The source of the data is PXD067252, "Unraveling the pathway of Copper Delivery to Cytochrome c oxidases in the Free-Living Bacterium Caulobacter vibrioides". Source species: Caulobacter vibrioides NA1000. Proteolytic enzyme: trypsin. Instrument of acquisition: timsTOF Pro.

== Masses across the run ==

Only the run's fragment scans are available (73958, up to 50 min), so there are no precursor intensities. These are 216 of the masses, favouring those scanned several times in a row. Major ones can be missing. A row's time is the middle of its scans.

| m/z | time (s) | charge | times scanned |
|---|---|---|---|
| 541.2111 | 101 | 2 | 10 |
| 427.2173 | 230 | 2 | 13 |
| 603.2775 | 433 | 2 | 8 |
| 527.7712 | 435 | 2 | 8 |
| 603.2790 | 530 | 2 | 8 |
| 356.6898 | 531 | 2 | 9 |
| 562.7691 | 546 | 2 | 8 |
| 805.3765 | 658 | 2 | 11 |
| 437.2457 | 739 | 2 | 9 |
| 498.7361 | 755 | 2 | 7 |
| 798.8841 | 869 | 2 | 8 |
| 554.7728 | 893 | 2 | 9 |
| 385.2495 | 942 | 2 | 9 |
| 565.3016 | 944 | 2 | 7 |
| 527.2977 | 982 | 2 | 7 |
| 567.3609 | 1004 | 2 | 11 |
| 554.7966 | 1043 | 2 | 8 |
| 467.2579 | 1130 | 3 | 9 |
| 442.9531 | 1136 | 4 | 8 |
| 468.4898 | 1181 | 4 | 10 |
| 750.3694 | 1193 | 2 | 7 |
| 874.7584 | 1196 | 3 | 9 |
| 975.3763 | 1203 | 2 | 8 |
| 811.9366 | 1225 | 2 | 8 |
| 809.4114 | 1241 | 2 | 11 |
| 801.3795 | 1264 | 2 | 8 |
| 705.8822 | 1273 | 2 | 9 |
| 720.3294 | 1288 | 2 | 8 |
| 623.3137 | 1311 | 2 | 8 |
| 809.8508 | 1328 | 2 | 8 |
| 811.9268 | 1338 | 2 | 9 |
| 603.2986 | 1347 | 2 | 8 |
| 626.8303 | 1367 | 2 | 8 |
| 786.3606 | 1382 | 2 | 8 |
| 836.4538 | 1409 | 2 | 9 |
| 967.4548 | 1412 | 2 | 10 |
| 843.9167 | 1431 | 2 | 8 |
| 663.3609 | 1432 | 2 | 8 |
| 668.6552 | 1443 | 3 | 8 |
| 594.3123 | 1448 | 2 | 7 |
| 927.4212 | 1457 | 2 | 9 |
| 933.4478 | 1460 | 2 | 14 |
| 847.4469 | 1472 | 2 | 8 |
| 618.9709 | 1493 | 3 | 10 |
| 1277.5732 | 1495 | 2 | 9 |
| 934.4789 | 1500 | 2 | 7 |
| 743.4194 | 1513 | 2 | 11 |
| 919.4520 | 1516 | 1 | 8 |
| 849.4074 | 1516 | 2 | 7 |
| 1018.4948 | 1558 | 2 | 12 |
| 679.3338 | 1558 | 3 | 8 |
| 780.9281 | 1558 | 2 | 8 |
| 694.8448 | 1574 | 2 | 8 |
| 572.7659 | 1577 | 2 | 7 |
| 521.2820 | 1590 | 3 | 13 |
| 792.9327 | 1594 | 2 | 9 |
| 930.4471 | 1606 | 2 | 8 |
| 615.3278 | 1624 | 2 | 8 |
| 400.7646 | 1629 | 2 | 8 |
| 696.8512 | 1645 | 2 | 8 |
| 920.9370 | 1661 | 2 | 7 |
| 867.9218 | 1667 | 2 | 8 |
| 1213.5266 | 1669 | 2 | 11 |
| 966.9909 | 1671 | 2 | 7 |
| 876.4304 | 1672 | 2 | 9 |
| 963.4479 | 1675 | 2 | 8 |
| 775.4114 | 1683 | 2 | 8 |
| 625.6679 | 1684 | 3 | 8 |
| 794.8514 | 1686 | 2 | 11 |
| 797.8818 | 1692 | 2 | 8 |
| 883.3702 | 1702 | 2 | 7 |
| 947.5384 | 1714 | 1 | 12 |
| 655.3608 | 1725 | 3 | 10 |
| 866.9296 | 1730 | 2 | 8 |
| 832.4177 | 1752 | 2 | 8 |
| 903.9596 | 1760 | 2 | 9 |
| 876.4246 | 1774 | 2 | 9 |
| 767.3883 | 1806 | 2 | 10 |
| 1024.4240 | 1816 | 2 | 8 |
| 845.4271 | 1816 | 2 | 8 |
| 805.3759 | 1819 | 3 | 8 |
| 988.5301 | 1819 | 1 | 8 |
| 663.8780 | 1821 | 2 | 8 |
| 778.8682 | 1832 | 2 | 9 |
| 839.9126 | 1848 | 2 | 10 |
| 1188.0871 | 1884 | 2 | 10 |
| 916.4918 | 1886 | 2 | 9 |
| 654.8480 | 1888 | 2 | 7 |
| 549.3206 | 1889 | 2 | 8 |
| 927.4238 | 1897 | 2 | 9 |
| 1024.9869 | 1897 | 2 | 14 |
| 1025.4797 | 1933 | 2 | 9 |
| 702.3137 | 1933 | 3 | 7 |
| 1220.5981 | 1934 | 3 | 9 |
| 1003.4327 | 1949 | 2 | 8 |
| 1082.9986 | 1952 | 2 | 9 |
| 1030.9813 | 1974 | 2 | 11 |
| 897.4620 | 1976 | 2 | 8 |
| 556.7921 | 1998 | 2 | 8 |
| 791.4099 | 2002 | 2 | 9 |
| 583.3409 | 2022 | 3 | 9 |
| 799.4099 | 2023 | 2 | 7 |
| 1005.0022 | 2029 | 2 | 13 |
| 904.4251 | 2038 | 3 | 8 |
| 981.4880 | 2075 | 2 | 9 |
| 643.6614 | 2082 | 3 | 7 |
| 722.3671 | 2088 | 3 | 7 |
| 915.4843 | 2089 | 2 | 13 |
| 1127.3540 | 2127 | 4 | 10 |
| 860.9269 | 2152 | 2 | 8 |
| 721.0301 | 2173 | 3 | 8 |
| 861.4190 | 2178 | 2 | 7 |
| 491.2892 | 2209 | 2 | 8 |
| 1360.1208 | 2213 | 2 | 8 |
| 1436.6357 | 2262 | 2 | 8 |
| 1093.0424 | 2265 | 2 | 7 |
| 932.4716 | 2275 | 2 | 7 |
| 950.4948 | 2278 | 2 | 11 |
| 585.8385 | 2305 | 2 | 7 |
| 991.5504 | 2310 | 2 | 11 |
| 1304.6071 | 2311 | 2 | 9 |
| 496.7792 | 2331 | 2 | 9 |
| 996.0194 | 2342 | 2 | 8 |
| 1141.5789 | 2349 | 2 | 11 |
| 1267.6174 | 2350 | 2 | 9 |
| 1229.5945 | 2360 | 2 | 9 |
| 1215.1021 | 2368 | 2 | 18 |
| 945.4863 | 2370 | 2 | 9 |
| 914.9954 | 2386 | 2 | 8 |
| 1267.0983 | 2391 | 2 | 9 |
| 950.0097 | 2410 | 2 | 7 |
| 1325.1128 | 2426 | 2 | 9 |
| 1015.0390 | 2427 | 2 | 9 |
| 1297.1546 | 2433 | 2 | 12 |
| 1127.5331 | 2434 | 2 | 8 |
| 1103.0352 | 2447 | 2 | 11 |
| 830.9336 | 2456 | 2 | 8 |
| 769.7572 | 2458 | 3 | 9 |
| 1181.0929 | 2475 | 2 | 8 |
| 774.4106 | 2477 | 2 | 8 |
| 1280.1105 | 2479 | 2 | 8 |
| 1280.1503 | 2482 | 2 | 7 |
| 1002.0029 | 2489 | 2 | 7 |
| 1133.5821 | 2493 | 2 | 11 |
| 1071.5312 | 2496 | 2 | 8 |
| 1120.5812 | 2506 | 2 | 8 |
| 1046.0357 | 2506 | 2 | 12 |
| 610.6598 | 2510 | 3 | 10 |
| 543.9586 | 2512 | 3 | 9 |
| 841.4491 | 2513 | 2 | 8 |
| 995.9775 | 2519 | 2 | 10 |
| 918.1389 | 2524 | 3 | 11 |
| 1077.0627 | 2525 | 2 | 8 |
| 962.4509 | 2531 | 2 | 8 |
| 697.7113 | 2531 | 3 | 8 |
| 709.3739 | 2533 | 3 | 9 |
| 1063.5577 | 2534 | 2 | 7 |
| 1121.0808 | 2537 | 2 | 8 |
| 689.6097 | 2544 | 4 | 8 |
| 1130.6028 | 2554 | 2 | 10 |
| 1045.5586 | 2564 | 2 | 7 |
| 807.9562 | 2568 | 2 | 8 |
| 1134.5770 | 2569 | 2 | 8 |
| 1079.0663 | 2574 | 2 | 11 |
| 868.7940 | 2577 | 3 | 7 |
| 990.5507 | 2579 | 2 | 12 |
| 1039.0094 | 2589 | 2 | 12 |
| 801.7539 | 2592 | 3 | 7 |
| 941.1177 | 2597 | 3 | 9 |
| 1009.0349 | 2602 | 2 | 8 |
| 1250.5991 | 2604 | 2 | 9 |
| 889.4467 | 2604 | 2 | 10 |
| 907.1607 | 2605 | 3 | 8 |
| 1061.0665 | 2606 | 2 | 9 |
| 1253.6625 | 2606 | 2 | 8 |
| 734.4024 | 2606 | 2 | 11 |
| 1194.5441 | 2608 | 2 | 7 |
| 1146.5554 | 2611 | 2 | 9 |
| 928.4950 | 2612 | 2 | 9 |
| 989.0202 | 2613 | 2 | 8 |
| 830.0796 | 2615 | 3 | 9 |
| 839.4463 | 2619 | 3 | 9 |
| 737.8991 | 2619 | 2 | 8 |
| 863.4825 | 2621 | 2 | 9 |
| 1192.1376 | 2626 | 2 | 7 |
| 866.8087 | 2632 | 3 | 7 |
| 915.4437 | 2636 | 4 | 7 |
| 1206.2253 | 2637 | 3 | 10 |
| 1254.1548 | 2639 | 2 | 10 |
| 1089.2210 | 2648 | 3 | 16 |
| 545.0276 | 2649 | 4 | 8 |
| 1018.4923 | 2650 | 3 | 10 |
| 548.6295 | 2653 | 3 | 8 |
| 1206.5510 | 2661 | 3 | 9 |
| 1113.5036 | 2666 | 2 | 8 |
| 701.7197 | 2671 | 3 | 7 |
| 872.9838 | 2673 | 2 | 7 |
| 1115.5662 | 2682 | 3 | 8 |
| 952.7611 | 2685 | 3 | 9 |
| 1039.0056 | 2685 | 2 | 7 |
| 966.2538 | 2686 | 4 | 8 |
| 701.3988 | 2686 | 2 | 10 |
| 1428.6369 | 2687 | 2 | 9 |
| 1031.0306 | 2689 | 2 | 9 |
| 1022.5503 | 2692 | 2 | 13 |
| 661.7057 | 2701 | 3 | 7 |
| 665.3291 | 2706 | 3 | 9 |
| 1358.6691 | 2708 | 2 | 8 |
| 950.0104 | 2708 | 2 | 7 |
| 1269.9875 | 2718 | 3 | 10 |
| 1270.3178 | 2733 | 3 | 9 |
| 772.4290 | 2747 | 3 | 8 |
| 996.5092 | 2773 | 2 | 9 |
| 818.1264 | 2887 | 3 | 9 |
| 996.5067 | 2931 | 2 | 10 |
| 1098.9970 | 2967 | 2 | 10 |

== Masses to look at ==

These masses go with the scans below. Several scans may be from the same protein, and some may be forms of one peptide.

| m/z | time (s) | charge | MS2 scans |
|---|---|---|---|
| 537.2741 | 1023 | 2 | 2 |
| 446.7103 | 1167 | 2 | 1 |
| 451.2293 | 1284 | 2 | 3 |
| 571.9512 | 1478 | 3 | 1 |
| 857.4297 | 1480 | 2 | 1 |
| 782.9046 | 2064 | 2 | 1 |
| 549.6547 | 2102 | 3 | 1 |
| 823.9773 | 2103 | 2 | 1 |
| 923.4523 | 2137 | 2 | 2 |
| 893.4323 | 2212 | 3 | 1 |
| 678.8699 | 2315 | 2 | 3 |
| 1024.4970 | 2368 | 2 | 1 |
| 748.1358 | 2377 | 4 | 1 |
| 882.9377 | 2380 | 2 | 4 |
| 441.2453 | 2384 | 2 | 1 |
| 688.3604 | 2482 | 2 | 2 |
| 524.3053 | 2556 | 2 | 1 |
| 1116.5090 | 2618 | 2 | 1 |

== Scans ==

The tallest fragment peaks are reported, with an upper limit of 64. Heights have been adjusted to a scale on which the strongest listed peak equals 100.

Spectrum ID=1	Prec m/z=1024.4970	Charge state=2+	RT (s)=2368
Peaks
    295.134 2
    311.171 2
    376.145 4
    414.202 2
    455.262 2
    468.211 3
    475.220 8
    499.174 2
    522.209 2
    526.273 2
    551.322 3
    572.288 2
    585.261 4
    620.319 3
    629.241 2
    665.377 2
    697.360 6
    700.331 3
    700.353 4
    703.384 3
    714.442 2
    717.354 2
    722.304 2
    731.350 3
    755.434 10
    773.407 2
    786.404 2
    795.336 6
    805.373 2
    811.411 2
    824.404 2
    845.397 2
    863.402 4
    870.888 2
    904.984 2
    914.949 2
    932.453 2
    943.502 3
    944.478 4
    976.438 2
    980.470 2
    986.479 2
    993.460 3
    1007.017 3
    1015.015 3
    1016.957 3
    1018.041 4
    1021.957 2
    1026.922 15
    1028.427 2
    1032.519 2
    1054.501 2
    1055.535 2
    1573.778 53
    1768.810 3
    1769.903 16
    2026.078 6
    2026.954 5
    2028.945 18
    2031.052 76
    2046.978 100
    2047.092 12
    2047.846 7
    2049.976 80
Peptide: YDPVPGAYNGC[Carbamidomethyl]VPLAEIGR - very likely
Fragment ions: b3+ (376.145), b4+ (475.220), b7+ (700.331), y7+ (755.434), b8-H2O+ (845.397), b8+ (863.402), y15+ (1573.778), y17+ (1769.903)

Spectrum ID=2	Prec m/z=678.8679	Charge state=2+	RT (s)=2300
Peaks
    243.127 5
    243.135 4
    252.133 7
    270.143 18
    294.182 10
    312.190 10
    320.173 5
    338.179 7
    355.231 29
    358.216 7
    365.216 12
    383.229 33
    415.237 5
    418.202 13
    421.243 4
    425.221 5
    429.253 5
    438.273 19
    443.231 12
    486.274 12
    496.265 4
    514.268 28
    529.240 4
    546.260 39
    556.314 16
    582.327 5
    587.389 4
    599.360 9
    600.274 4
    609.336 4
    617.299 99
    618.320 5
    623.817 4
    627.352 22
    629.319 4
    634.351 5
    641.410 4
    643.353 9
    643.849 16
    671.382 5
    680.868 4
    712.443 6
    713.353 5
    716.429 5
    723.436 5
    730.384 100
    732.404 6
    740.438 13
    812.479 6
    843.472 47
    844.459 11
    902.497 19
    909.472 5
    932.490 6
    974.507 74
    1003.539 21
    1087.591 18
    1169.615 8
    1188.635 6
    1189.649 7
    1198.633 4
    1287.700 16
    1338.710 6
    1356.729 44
Peptide: APTLMLLAQNER - near certain
Fragment ions: b3-H2O+ (252.133), b3+ (270.143), int. PTL-H2O (294.182), int. PTL (312.190), a4+ (355.231), int. LML (358.216), b4-H2O+ (365.216), b4+ (383.229), y3+ (418.202), int. MLLA (429.253), int. PTLM (443.231), a5+ (486.274), b5-H2O+ (496.265), b5+ (514.268), y4-NH3+ (529.240), y4+ (546.260), int. PTLML (556.314), a6+ (599.360), y5-NH3+ (600.274), b6-H2O+ (609.336), y5+ (617.299), b6+ (627.352), y11-H2O++ (634.351), y11++ (643.353), a7+ (712.443), y6-NH3+ (713.353), y6+ (730.384), b7+ (740.438), y7+ (843.472), y8+ (974.507), y9+ (1087.591), y10+ (1188.635), y10+ M+1 (1189.649), prec+ (1356.729)

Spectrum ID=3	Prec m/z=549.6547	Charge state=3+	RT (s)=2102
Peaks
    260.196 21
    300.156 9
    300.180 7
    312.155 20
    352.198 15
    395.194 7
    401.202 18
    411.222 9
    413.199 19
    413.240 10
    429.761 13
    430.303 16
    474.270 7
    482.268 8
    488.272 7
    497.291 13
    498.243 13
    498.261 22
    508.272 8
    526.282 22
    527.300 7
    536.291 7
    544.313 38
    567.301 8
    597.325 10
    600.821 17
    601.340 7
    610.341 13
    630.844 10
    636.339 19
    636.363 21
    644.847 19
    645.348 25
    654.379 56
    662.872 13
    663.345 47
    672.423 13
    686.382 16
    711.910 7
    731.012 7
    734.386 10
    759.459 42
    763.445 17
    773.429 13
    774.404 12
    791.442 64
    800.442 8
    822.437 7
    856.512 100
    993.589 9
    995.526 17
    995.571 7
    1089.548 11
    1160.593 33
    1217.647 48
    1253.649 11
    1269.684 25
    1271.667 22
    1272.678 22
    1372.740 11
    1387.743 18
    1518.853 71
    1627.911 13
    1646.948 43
Peptide: KPVDTLHPSLEAVLK - near certain
Fragment ions: y2+ (260.196), int. EAV (300.156), int. PVD (312.155), int. TLH (352.198), int. SLEA (401.202), int. PVDT (413.199), int. LEAV (413.240), y4+ (430.303), b9++ (488.272), y9++ (497.291), int. PVDTL (526.282), b10-NH3++ (536.291), int. PSLEAV (597.325), b11-NH3++ (600.821), b12-NH3++ (636.339), b6-H2O+ (636.363), b12++ (644.847), b12++ M+1 (645.348), b6+ (654.379), int. PVDTLH (663.345), y6+ (672.423), y7+ (759.459), a7+ (763.445), b7-H2O+ (773.429), b7-NH3+ (774.404), b7+ (791.442), y8+ (856.512), y9+ (993.589), b11+ (1217.647), b12-NH3+ (1271.667), b12-NH3+ M+1 (1272.678), b13+ (1387.743), y14+ (1518.853), prec+ (1646.948)

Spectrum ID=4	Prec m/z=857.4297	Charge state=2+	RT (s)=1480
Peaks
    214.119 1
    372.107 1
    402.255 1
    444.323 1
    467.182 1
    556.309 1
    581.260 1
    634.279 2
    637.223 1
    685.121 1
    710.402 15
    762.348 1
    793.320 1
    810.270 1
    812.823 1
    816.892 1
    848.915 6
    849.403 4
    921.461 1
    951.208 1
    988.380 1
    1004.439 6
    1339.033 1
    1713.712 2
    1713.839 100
Peptide: QGGQGGLFGSDPGAGRPR - toss-up
Fragment ions: b7-NH3+ (581.260), y7+ (710.402), prec-NH3++ (848.915), b11+ (1004.439), prec+ (1713.839)

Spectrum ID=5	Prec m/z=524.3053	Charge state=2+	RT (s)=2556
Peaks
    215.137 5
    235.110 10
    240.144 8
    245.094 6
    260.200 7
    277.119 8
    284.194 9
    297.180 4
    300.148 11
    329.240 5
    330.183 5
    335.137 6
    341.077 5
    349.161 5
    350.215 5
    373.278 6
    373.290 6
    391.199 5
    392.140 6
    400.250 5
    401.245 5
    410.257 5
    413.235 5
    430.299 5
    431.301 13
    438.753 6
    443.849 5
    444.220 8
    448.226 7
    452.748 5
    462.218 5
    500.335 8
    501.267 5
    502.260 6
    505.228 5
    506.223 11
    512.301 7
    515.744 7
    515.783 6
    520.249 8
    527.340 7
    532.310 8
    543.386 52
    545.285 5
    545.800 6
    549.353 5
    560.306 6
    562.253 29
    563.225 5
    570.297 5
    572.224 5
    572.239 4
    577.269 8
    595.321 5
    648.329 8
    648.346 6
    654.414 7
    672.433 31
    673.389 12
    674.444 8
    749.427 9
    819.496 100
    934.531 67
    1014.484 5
Peptide: LDFELGIIK - near certain
Fragment ions: y2+ (260.200), int. FE (277.119), int. LGI (284.194), y3+ (373.278), y7-H2O++ (401.245), y7++ (410.257), int. ELGI (413.235), y4+ (430.299), b4+ (505.228), y5+ (543.386), y6-H2O+ (654.414), y6+ (672.433), y7+ (819.496), y8+ (934.531)

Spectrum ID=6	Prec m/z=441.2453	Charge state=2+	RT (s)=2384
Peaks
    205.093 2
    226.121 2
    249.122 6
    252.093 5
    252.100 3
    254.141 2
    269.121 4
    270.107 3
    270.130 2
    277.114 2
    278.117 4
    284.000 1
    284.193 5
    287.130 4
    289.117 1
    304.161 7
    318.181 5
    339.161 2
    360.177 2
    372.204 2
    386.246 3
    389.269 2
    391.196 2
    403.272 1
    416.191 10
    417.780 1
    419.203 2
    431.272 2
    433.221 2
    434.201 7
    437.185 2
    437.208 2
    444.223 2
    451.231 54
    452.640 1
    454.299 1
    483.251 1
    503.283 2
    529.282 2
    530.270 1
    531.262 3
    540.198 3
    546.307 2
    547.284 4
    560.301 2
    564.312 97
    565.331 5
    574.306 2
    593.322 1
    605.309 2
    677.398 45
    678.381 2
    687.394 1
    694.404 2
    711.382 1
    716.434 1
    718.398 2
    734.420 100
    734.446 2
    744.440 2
Peptide: FGLLFER - near certain
Fragment ions: y2-NH3+ (287.130), y2+ (304.161), b3+ (318.181), y3-H2O+ (433.221), y3-NH3+ (434.201), y3+ (451.231), int. LLFE (503.283), y4-H2O+ (546.307), y4-NH3+ (547.284), y4+ (564.312), y5+ (677.398), y6+ (734.420)

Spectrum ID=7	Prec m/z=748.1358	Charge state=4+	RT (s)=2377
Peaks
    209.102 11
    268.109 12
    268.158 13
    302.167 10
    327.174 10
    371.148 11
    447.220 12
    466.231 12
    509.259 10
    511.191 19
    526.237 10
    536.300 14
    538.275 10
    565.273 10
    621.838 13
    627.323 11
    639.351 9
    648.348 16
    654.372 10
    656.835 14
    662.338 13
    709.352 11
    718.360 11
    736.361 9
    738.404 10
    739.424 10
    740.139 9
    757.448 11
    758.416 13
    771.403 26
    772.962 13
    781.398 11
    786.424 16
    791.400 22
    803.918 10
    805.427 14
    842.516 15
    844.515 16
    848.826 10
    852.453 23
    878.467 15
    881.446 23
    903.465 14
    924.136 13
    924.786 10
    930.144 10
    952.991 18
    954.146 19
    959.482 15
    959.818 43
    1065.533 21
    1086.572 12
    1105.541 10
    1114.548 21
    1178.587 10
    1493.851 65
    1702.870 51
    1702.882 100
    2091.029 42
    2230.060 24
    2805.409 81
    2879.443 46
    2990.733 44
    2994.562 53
Peptide: IAYTSLLHADTTPIGLGAEHHATEAMIR - very likely
Fragment ions: y13-H2O++ (709.352), y13++ (718.360), y7+ (791.400), y25+++ (881.446), y18++ (952.991), y27+++ (959.482), y27+++ M+1 (959.818), y9+ (1065.533), y21-H2O++ (1105.541), y21++ (1114.548), y16+ (1702.870), y20+ (2091.029), y26+ (2805.409)

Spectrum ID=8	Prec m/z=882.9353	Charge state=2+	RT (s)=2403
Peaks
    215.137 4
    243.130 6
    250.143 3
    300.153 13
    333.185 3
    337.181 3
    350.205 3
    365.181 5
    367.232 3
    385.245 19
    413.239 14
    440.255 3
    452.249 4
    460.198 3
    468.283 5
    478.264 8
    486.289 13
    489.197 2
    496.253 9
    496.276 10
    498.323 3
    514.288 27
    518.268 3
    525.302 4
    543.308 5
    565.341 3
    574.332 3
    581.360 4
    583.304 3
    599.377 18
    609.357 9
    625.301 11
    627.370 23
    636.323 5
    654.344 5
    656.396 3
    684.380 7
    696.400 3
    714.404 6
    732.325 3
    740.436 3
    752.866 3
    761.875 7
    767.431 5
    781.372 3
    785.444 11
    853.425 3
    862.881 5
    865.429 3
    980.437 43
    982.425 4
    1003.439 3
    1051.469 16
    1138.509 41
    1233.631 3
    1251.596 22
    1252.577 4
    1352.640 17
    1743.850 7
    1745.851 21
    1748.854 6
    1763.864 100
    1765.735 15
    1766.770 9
Peptide: LEGLTLSAPEEEYWK - near certain
Fragment ions: a2+ (215.137), b2+ (243.130), b3+ (300.153), y2+ (333.185), a4+ (385.245), b4+ (413.239), a5+ (486.289), y3+ (496.253), b5-H2O+ (496.276), b5+ (514.288), a6+ (599.377), b6-H2O+ (609.357), y4+ (625.301), b6+ (627.370), b7-H2O+ (696.400), b7+ (714.404), y13-H2O++ (752.866), y13++ (761.875), b8-H2O+ (767.431), b8+ (785.444), y7+ (980.437), y8+ (1051.469), y9+ (1138.509), y10+ (1251.596), y11+ (1352.640)

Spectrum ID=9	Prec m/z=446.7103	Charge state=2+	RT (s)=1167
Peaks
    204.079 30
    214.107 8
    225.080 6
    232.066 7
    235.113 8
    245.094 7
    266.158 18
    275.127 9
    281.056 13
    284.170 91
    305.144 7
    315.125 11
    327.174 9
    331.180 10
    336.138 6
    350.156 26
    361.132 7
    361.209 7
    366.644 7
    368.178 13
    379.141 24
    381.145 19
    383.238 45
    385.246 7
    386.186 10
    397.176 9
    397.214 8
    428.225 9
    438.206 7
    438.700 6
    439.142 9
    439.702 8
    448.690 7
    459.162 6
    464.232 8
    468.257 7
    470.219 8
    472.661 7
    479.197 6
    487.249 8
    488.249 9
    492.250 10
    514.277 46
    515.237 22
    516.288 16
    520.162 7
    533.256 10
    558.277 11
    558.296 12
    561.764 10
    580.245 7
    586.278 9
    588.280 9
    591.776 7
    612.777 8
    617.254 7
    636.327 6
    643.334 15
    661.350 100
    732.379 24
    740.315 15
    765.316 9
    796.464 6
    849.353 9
Peptide: C[Carbamidomethyl]AFMVHK - near certain
Fragment ions: a2+ (204.079), y2-H2O+ (266.158), y2+ (284.170), y5++ (331.180), b3-H2O+ (361.132), b3+ (379.141), y3+ (383.238), y4+ (514.277), int. FMVH (515.237), y5+ (661.350), y6+ (732.379)

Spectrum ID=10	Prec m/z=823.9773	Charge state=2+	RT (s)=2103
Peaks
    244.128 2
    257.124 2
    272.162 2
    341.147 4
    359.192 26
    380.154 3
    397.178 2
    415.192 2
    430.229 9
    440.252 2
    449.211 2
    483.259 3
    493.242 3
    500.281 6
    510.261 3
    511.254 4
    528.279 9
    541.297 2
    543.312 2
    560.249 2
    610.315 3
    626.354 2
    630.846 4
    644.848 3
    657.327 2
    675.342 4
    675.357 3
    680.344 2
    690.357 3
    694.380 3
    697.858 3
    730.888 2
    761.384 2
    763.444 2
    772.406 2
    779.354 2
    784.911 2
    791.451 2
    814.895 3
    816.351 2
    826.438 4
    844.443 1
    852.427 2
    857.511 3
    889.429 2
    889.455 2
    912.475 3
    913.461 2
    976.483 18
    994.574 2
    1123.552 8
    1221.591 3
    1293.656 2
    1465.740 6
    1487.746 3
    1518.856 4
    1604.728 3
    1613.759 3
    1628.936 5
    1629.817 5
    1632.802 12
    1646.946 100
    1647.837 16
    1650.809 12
Same neutral mass as scan 3, at another charge and at about the same time. The peaks in common include that scan's b7+, b12++ and y14+.
Peptide: KPVDTLHPSLEAVLK - very likely
Fragment ions: b4+ (440.252), b5+ (541.297), b12++ (644.848), b13++ (694.380), a7+ (763.444), b7+ (791.451), y14+ (1518.856), prec+ (1646.946)

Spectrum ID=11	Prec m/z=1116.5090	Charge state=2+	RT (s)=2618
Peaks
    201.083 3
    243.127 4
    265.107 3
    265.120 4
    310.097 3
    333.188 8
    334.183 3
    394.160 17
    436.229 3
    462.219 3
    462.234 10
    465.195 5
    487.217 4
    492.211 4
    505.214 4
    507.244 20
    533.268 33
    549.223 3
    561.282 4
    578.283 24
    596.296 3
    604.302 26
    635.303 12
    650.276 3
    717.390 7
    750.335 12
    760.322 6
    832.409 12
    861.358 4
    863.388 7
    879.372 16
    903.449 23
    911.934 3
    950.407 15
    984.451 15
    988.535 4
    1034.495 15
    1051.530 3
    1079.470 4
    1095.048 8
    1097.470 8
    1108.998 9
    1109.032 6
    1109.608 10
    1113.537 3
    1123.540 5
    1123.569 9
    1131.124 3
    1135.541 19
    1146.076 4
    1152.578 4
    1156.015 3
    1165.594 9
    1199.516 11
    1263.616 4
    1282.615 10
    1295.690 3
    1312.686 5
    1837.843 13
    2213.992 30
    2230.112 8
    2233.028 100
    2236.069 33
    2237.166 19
Peptide: TYELAGDEAFTMADLAAEASR - near certain
Fragment ions: b2+ (265.120), y3+ (333.188), b3+ (394.160), y4+ (462.234), b4+ (507.244), y5+ (533.268), b5+ (578.283), y6+ (604.302), b6+ (635.303), y7+ (717.390), b7+ (750.335), y8+ (832.409), b8-H2O+ (861.358), y17++ (863.388), b8+ (879.372), y9+ (903.449), b9+ (950.407), y19++ (984.451), y10+ (1034.495), b10-H2O+ (1079.470), b10+ (1097.470), y11+ (1135.541), y12+ (1282.615)

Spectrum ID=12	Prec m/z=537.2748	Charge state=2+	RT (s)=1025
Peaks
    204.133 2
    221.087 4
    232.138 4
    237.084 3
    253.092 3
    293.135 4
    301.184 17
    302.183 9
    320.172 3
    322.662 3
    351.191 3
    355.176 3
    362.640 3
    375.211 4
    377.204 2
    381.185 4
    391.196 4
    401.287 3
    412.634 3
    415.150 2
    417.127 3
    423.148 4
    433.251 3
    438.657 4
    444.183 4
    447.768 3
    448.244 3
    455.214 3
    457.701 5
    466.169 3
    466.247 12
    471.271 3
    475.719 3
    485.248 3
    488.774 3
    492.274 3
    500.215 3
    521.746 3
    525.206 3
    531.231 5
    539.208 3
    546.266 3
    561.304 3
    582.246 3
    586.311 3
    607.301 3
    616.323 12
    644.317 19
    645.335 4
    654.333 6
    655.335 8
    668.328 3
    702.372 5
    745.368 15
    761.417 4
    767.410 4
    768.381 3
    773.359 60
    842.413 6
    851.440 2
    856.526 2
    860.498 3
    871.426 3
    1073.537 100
Peptide: C[Carbamidomethyl]RDVLEPGK - very likely
Fragment ions: y2+ (204.133), y3+ (301.184), b5++ (322.662), y8-H2O++ (448.244), b8-H2O++ (455.214), b4+ (531.231), a5+ (616.323), b5+ (644.317), b6+ (773.359), prec+ (1073.537)

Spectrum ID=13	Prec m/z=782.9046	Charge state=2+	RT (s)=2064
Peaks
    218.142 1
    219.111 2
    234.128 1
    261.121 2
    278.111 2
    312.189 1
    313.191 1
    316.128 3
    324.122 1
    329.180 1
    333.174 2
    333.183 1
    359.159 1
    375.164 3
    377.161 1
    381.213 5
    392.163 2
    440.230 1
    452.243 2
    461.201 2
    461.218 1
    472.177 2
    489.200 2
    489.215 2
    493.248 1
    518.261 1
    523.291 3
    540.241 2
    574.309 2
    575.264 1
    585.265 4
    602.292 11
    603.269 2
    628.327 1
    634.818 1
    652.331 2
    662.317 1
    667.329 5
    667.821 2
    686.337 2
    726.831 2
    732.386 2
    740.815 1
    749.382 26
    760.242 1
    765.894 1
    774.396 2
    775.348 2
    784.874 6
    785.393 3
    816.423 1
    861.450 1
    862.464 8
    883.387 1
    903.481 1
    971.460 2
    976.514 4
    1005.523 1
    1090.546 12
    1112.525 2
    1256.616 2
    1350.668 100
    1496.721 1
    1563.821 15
Peptide: TLPYNNLPEAAYAK - near certain
Fragment ions: int. PY (261.121), int. YN (278.111), b3+ (312.189), int. PYN (375.164), y3+ (381.213), y4+ (452.243), y5+ (523.291), int. PYNNL (602.292), y6+ (652.331), y12-NH3++ (667.329), y13++ (732.386), y7+ (749.382), prec-NH3++ (774.396), b7+ (816.423), y8+ (862.464), y9+ (976.514), y10+ (1090.546), y12+ (1350.668)

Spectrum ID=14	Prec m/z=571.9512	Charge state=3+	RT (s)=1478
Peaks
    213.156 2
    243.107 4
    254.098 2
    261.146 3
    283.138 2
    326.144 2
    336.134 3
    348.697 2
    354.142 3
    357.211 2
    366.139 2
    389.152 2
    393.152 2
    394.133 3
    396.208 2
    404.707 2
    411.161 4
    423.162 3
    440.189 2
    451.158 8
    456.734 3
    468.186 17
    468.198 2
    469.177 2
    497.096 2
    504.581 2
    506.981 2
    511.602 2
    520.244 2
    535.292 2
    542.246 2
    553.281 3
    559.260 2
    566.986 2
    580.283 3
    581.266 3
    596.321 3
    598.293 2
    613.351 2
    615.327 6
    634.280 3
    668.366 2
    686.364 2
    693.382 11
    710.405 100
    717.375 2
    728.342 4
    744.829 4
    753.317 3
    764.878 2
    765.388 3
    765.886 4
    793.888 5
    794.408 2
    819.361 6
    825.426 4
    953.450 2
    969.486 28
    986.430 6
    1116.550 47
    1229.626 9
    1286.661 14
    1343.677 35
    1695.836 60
Peptide: QGGQGGLFGSDPGAGRPR - near certain
Fragment ions: b3+ (243.107), int. PGAG (283.138), b4-NH3+ (354.142), y8-NH3++ (404.707), b5-NH3+ (411.161), y9++ (456.734), b6-NH3+ (468.186), b7-H2O+ (580.283), b7-NH3+ (581.266), y6-NH3+ (596.321), b7+ (598.293), y6+ (613.351), y12++ (615.327), y7-NH3+ (693.382), y7+ (710.405), b8-NH3+ (728.342), y16++ (764.878), y8+ (825.426), y10+ (969.486), b11-H2O+ (986.430), y11+ (1116.550), y12+ (1229.626), y13+ (1286.661), y14+ (1343.677)

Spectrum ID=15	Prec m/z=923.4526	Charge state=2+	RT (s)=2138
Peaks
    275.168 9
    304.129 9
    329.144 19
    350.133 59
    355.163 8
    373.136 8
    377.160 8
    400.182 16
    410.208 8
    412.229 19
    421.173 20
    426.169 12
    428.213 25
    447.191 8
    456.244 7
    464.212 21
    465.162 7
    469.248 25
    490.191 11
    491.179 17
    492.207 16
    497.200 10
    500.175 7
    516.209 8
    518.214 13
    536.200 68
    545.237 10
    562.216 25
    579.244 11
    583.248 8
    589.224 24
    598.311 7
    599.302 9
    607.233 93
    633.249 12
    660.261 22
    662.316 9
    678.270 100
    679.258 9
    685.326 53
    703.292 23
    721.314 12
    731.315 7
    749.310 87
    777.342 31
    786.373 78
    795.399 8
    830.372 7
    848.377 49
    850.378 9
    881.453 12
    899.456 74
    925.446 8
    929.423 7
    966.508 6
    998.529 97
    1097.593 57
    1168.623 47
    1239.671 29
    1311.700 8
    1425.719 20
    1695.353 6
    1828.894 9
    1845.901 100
Peptide: ADYADAAAVVLTSEGHAGK - near certain
Fragment ions: y3+ (275.168), int. ADAA (329.144), b3+ (350.133), y4+ (412.229), b4+ (421.173), int. DYAD (465.162), y5+ (469.248), b5+ (536.200), a6+ (579.244), b6-H2O+ (589.224), b6+ (607.233), b7-H2O+ (660.261), b7+ (678.270), y7+ (685.326), a8+ (721.314), b8+ (749.310), y8+ (786.373), b9-H2O+ (830.372), b9+ (848.377), y9-H2O+ (881.453), y9+ (899.456), b10-H2O+ (929.423), y10+ (998.529), y11+ (1097.593), y12+ (1168.623), y13+ (1239.671), y15+ (1425.719), prec+ (1845.901)

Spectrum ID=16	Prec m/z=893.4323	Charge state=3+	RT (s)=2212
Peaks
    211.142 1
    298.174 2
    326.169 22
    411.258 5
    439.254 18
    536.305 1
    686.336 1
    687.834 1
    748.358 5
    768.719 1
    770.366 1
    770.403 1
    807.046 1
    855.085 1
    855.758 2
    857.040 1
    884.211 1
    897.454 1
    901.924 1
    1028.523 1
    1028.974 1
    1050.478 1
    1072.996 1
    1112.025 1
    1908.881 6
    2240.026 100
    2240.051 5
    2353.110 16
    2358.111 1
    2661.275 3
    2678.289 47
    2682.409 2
Peptide: DPILPSFPTGDGRNEAEELEHQAR - toss-up
Fragment ions: int. PI (211.142), a3+ (298.174), b3+ (326.169), a4+ (411.258), b4+ (439.254), b5+ (536.305), b7+ (770.403), y23+++ (855.085), y17+ (1908.881), y20+ (2240.026), y21+ (2353.110), prec+ (2678.289)

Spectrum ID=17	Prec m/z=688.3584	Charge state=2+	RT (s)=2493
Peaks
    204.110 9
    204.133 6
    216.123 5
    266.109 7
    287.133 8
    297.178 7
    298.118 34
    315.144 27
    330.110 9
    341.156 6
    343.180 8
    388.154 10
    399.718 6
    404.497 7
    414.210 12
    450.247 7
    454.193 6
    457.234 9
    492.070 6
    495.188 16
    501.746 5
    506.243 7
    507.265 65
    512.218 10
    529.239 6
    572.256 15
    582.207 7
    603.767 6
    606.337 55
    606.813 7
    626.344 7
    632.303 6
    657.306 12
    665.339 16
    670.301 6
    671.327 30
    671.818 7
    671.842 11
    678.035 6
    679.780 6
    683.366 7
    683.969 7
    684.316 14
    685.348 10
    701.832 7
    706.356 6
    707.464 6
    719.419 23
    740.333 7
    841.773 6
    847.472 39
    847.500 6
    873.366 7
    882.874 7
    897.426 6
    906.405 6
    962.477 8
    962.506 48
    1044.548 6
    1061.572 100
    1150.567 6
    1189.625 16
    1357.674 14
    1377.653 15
Peptide: WQVDQLVGGFAR - near certain
Fragment ions: b2-NH3+ (298.118), b2+ (315.144), b3+ (414.210), y4+ (450.247), y5+ (507.265), b4-NH3+ (512.218), b4+ (529.239), y6+ (606.337), b5+ (657.306), y7+ (719.419), y8+ (847.472), y9+ (962.506), y10-NH3+ (1044.548), y10+ (1061.572), y11+ (1189.625)

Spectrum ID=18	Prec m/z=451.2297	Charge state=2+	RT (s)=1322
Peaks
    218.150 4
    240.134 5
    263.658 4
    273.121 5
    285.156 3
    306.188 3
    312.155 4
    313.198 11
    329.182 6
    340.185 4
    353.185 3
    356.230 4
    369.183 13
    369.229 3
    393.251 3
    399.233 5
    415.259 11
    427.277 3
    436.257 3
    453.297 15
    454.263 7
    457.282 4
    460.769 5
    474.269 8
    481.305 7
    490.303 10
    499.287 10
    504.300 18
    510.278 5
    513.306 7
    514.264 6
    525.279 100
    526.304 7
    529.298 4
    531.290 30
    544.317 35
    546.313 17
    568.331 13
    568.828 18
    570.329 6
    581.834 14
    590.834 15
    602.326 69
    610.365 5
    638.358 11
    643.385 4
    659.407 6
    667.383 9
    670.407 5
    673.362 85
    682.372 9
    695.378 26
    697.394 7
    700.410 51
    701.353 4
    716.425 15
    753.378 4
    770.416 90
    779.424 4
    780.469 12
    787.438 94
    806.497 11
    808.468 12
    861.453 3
Peptide: MPAAGLADR - near certain
Fragment ions: int. PAA (240.134), y2-NH3+ (273.121), y4+ (474.269), y5-NH3+ (514.264), y5+ (531.290), y6+ (602.326), y7+ (673.362), y8+ (770.416)
Probable co-eluting peptide: ISGVQIQR, 2+, precursor 450.77. Ions: y4+ (544.317), y5+ (643.385), y6+ (700.410), y7+ (787.438)

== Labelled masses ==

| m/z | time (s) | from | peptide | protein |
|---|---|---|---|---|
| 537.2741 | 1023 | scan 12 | C[Carbamidomethyl]RDVLEPGK | dnaE1 |
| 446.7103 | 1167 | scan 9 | C[Carbamidomethyl]AFMVHK | dnaE1 |
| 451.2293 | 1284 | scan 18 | MPAAGLADR | dnaE1 |
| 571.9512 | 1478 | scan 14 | QGGQGGLFGSDPGAGRPR | dnaE1 |
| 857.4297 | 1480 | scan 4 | QGGQGGLFGSDPGAGRPR (uncertain) | dnaE1, if the peptide is right |
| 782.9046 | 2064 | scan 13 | TLPYNNLPEAAYAK | Triphenylmethane reductase (TMR)-like protein (A0A0H3CDD8) |
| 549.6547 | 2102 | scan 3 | KPVDTLHPSLEAVLK | dnaE1 |
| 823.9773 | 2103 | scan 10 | KPVDTLHPSLEAVLK | dnaE1 |
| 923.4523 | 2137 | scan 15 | ADYADAAAVVLTSEGHAGK | Triphenylmethane reductase (TMR)-like protein (A0A0H3CDD8) |
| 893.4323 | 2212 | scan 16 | DPILPSFPTGDGRNEAEELEHQAR (uncertain) | dnaE1, if the peptide is right |
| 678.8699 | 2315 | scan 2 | APTLMLLAQNER | dnaE1 |
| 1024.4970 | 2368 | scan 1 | YDPVPGAYNGC[Carbamidomethyl]VPLAEIGR | Gluconate 2-dehydrogenase subunit 3-family protein (A0A0H3C8M1) |
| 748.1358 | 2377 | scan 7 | IAYTSLLHADTTPIGLGAEHHATEAMIR | Triphenylmethane reductase (TMR)-like protein (A0A0H3CDD8) |
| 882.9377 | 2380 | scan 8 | LEGLTLSAPEEEYWK | dnaE1 |
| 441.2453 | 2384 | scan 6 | FGLLFER | dnaE1 |
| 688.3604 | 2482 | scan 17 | WQVDQLVGGFAR | Gluconate 2-dehydrogenase subunit 3-family protein (A0A0H3C8M1) |
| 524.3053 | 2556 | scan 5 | LDFELGIIK | dnaE1 |
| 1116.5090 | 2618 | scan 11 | TYELAGDEAFTMADLAAEASR | Triphenylmethane reductase (TMR)-like protein (A0A0H3CDD8) |

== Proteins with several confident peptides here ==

- Scans 1 and 17: 2 peptides of Gluconate 2-dehydrogenase subunit 3-family protein (CCNA_01707, A0A0H3C8M1). These scans cover residues 83-94 and 159-177 of its 182 residues.
- Scans 2, 3, 5, 6, 8, 9, 10, 12, 14 and 18: 9 peptides of DNA polymerase III subunit alpha (dnaE1, B8GWS6). These scans cover residues 39-47, 89-100, 274-280, 312-326, 328-336, 387-393, 657-671, 909-926 and 1028-1036 of its 1143 residues. Scans 4 and 16 may belong here too.
- Scans 7, 11, 13 and 15: 4 peptides of Triphenylmethane reductase (TMR)-like protein (CCNA_03480, A0A0H3CDD8). These scans cover residues 98-125, 171-210 and 215-228 of its 284 residues.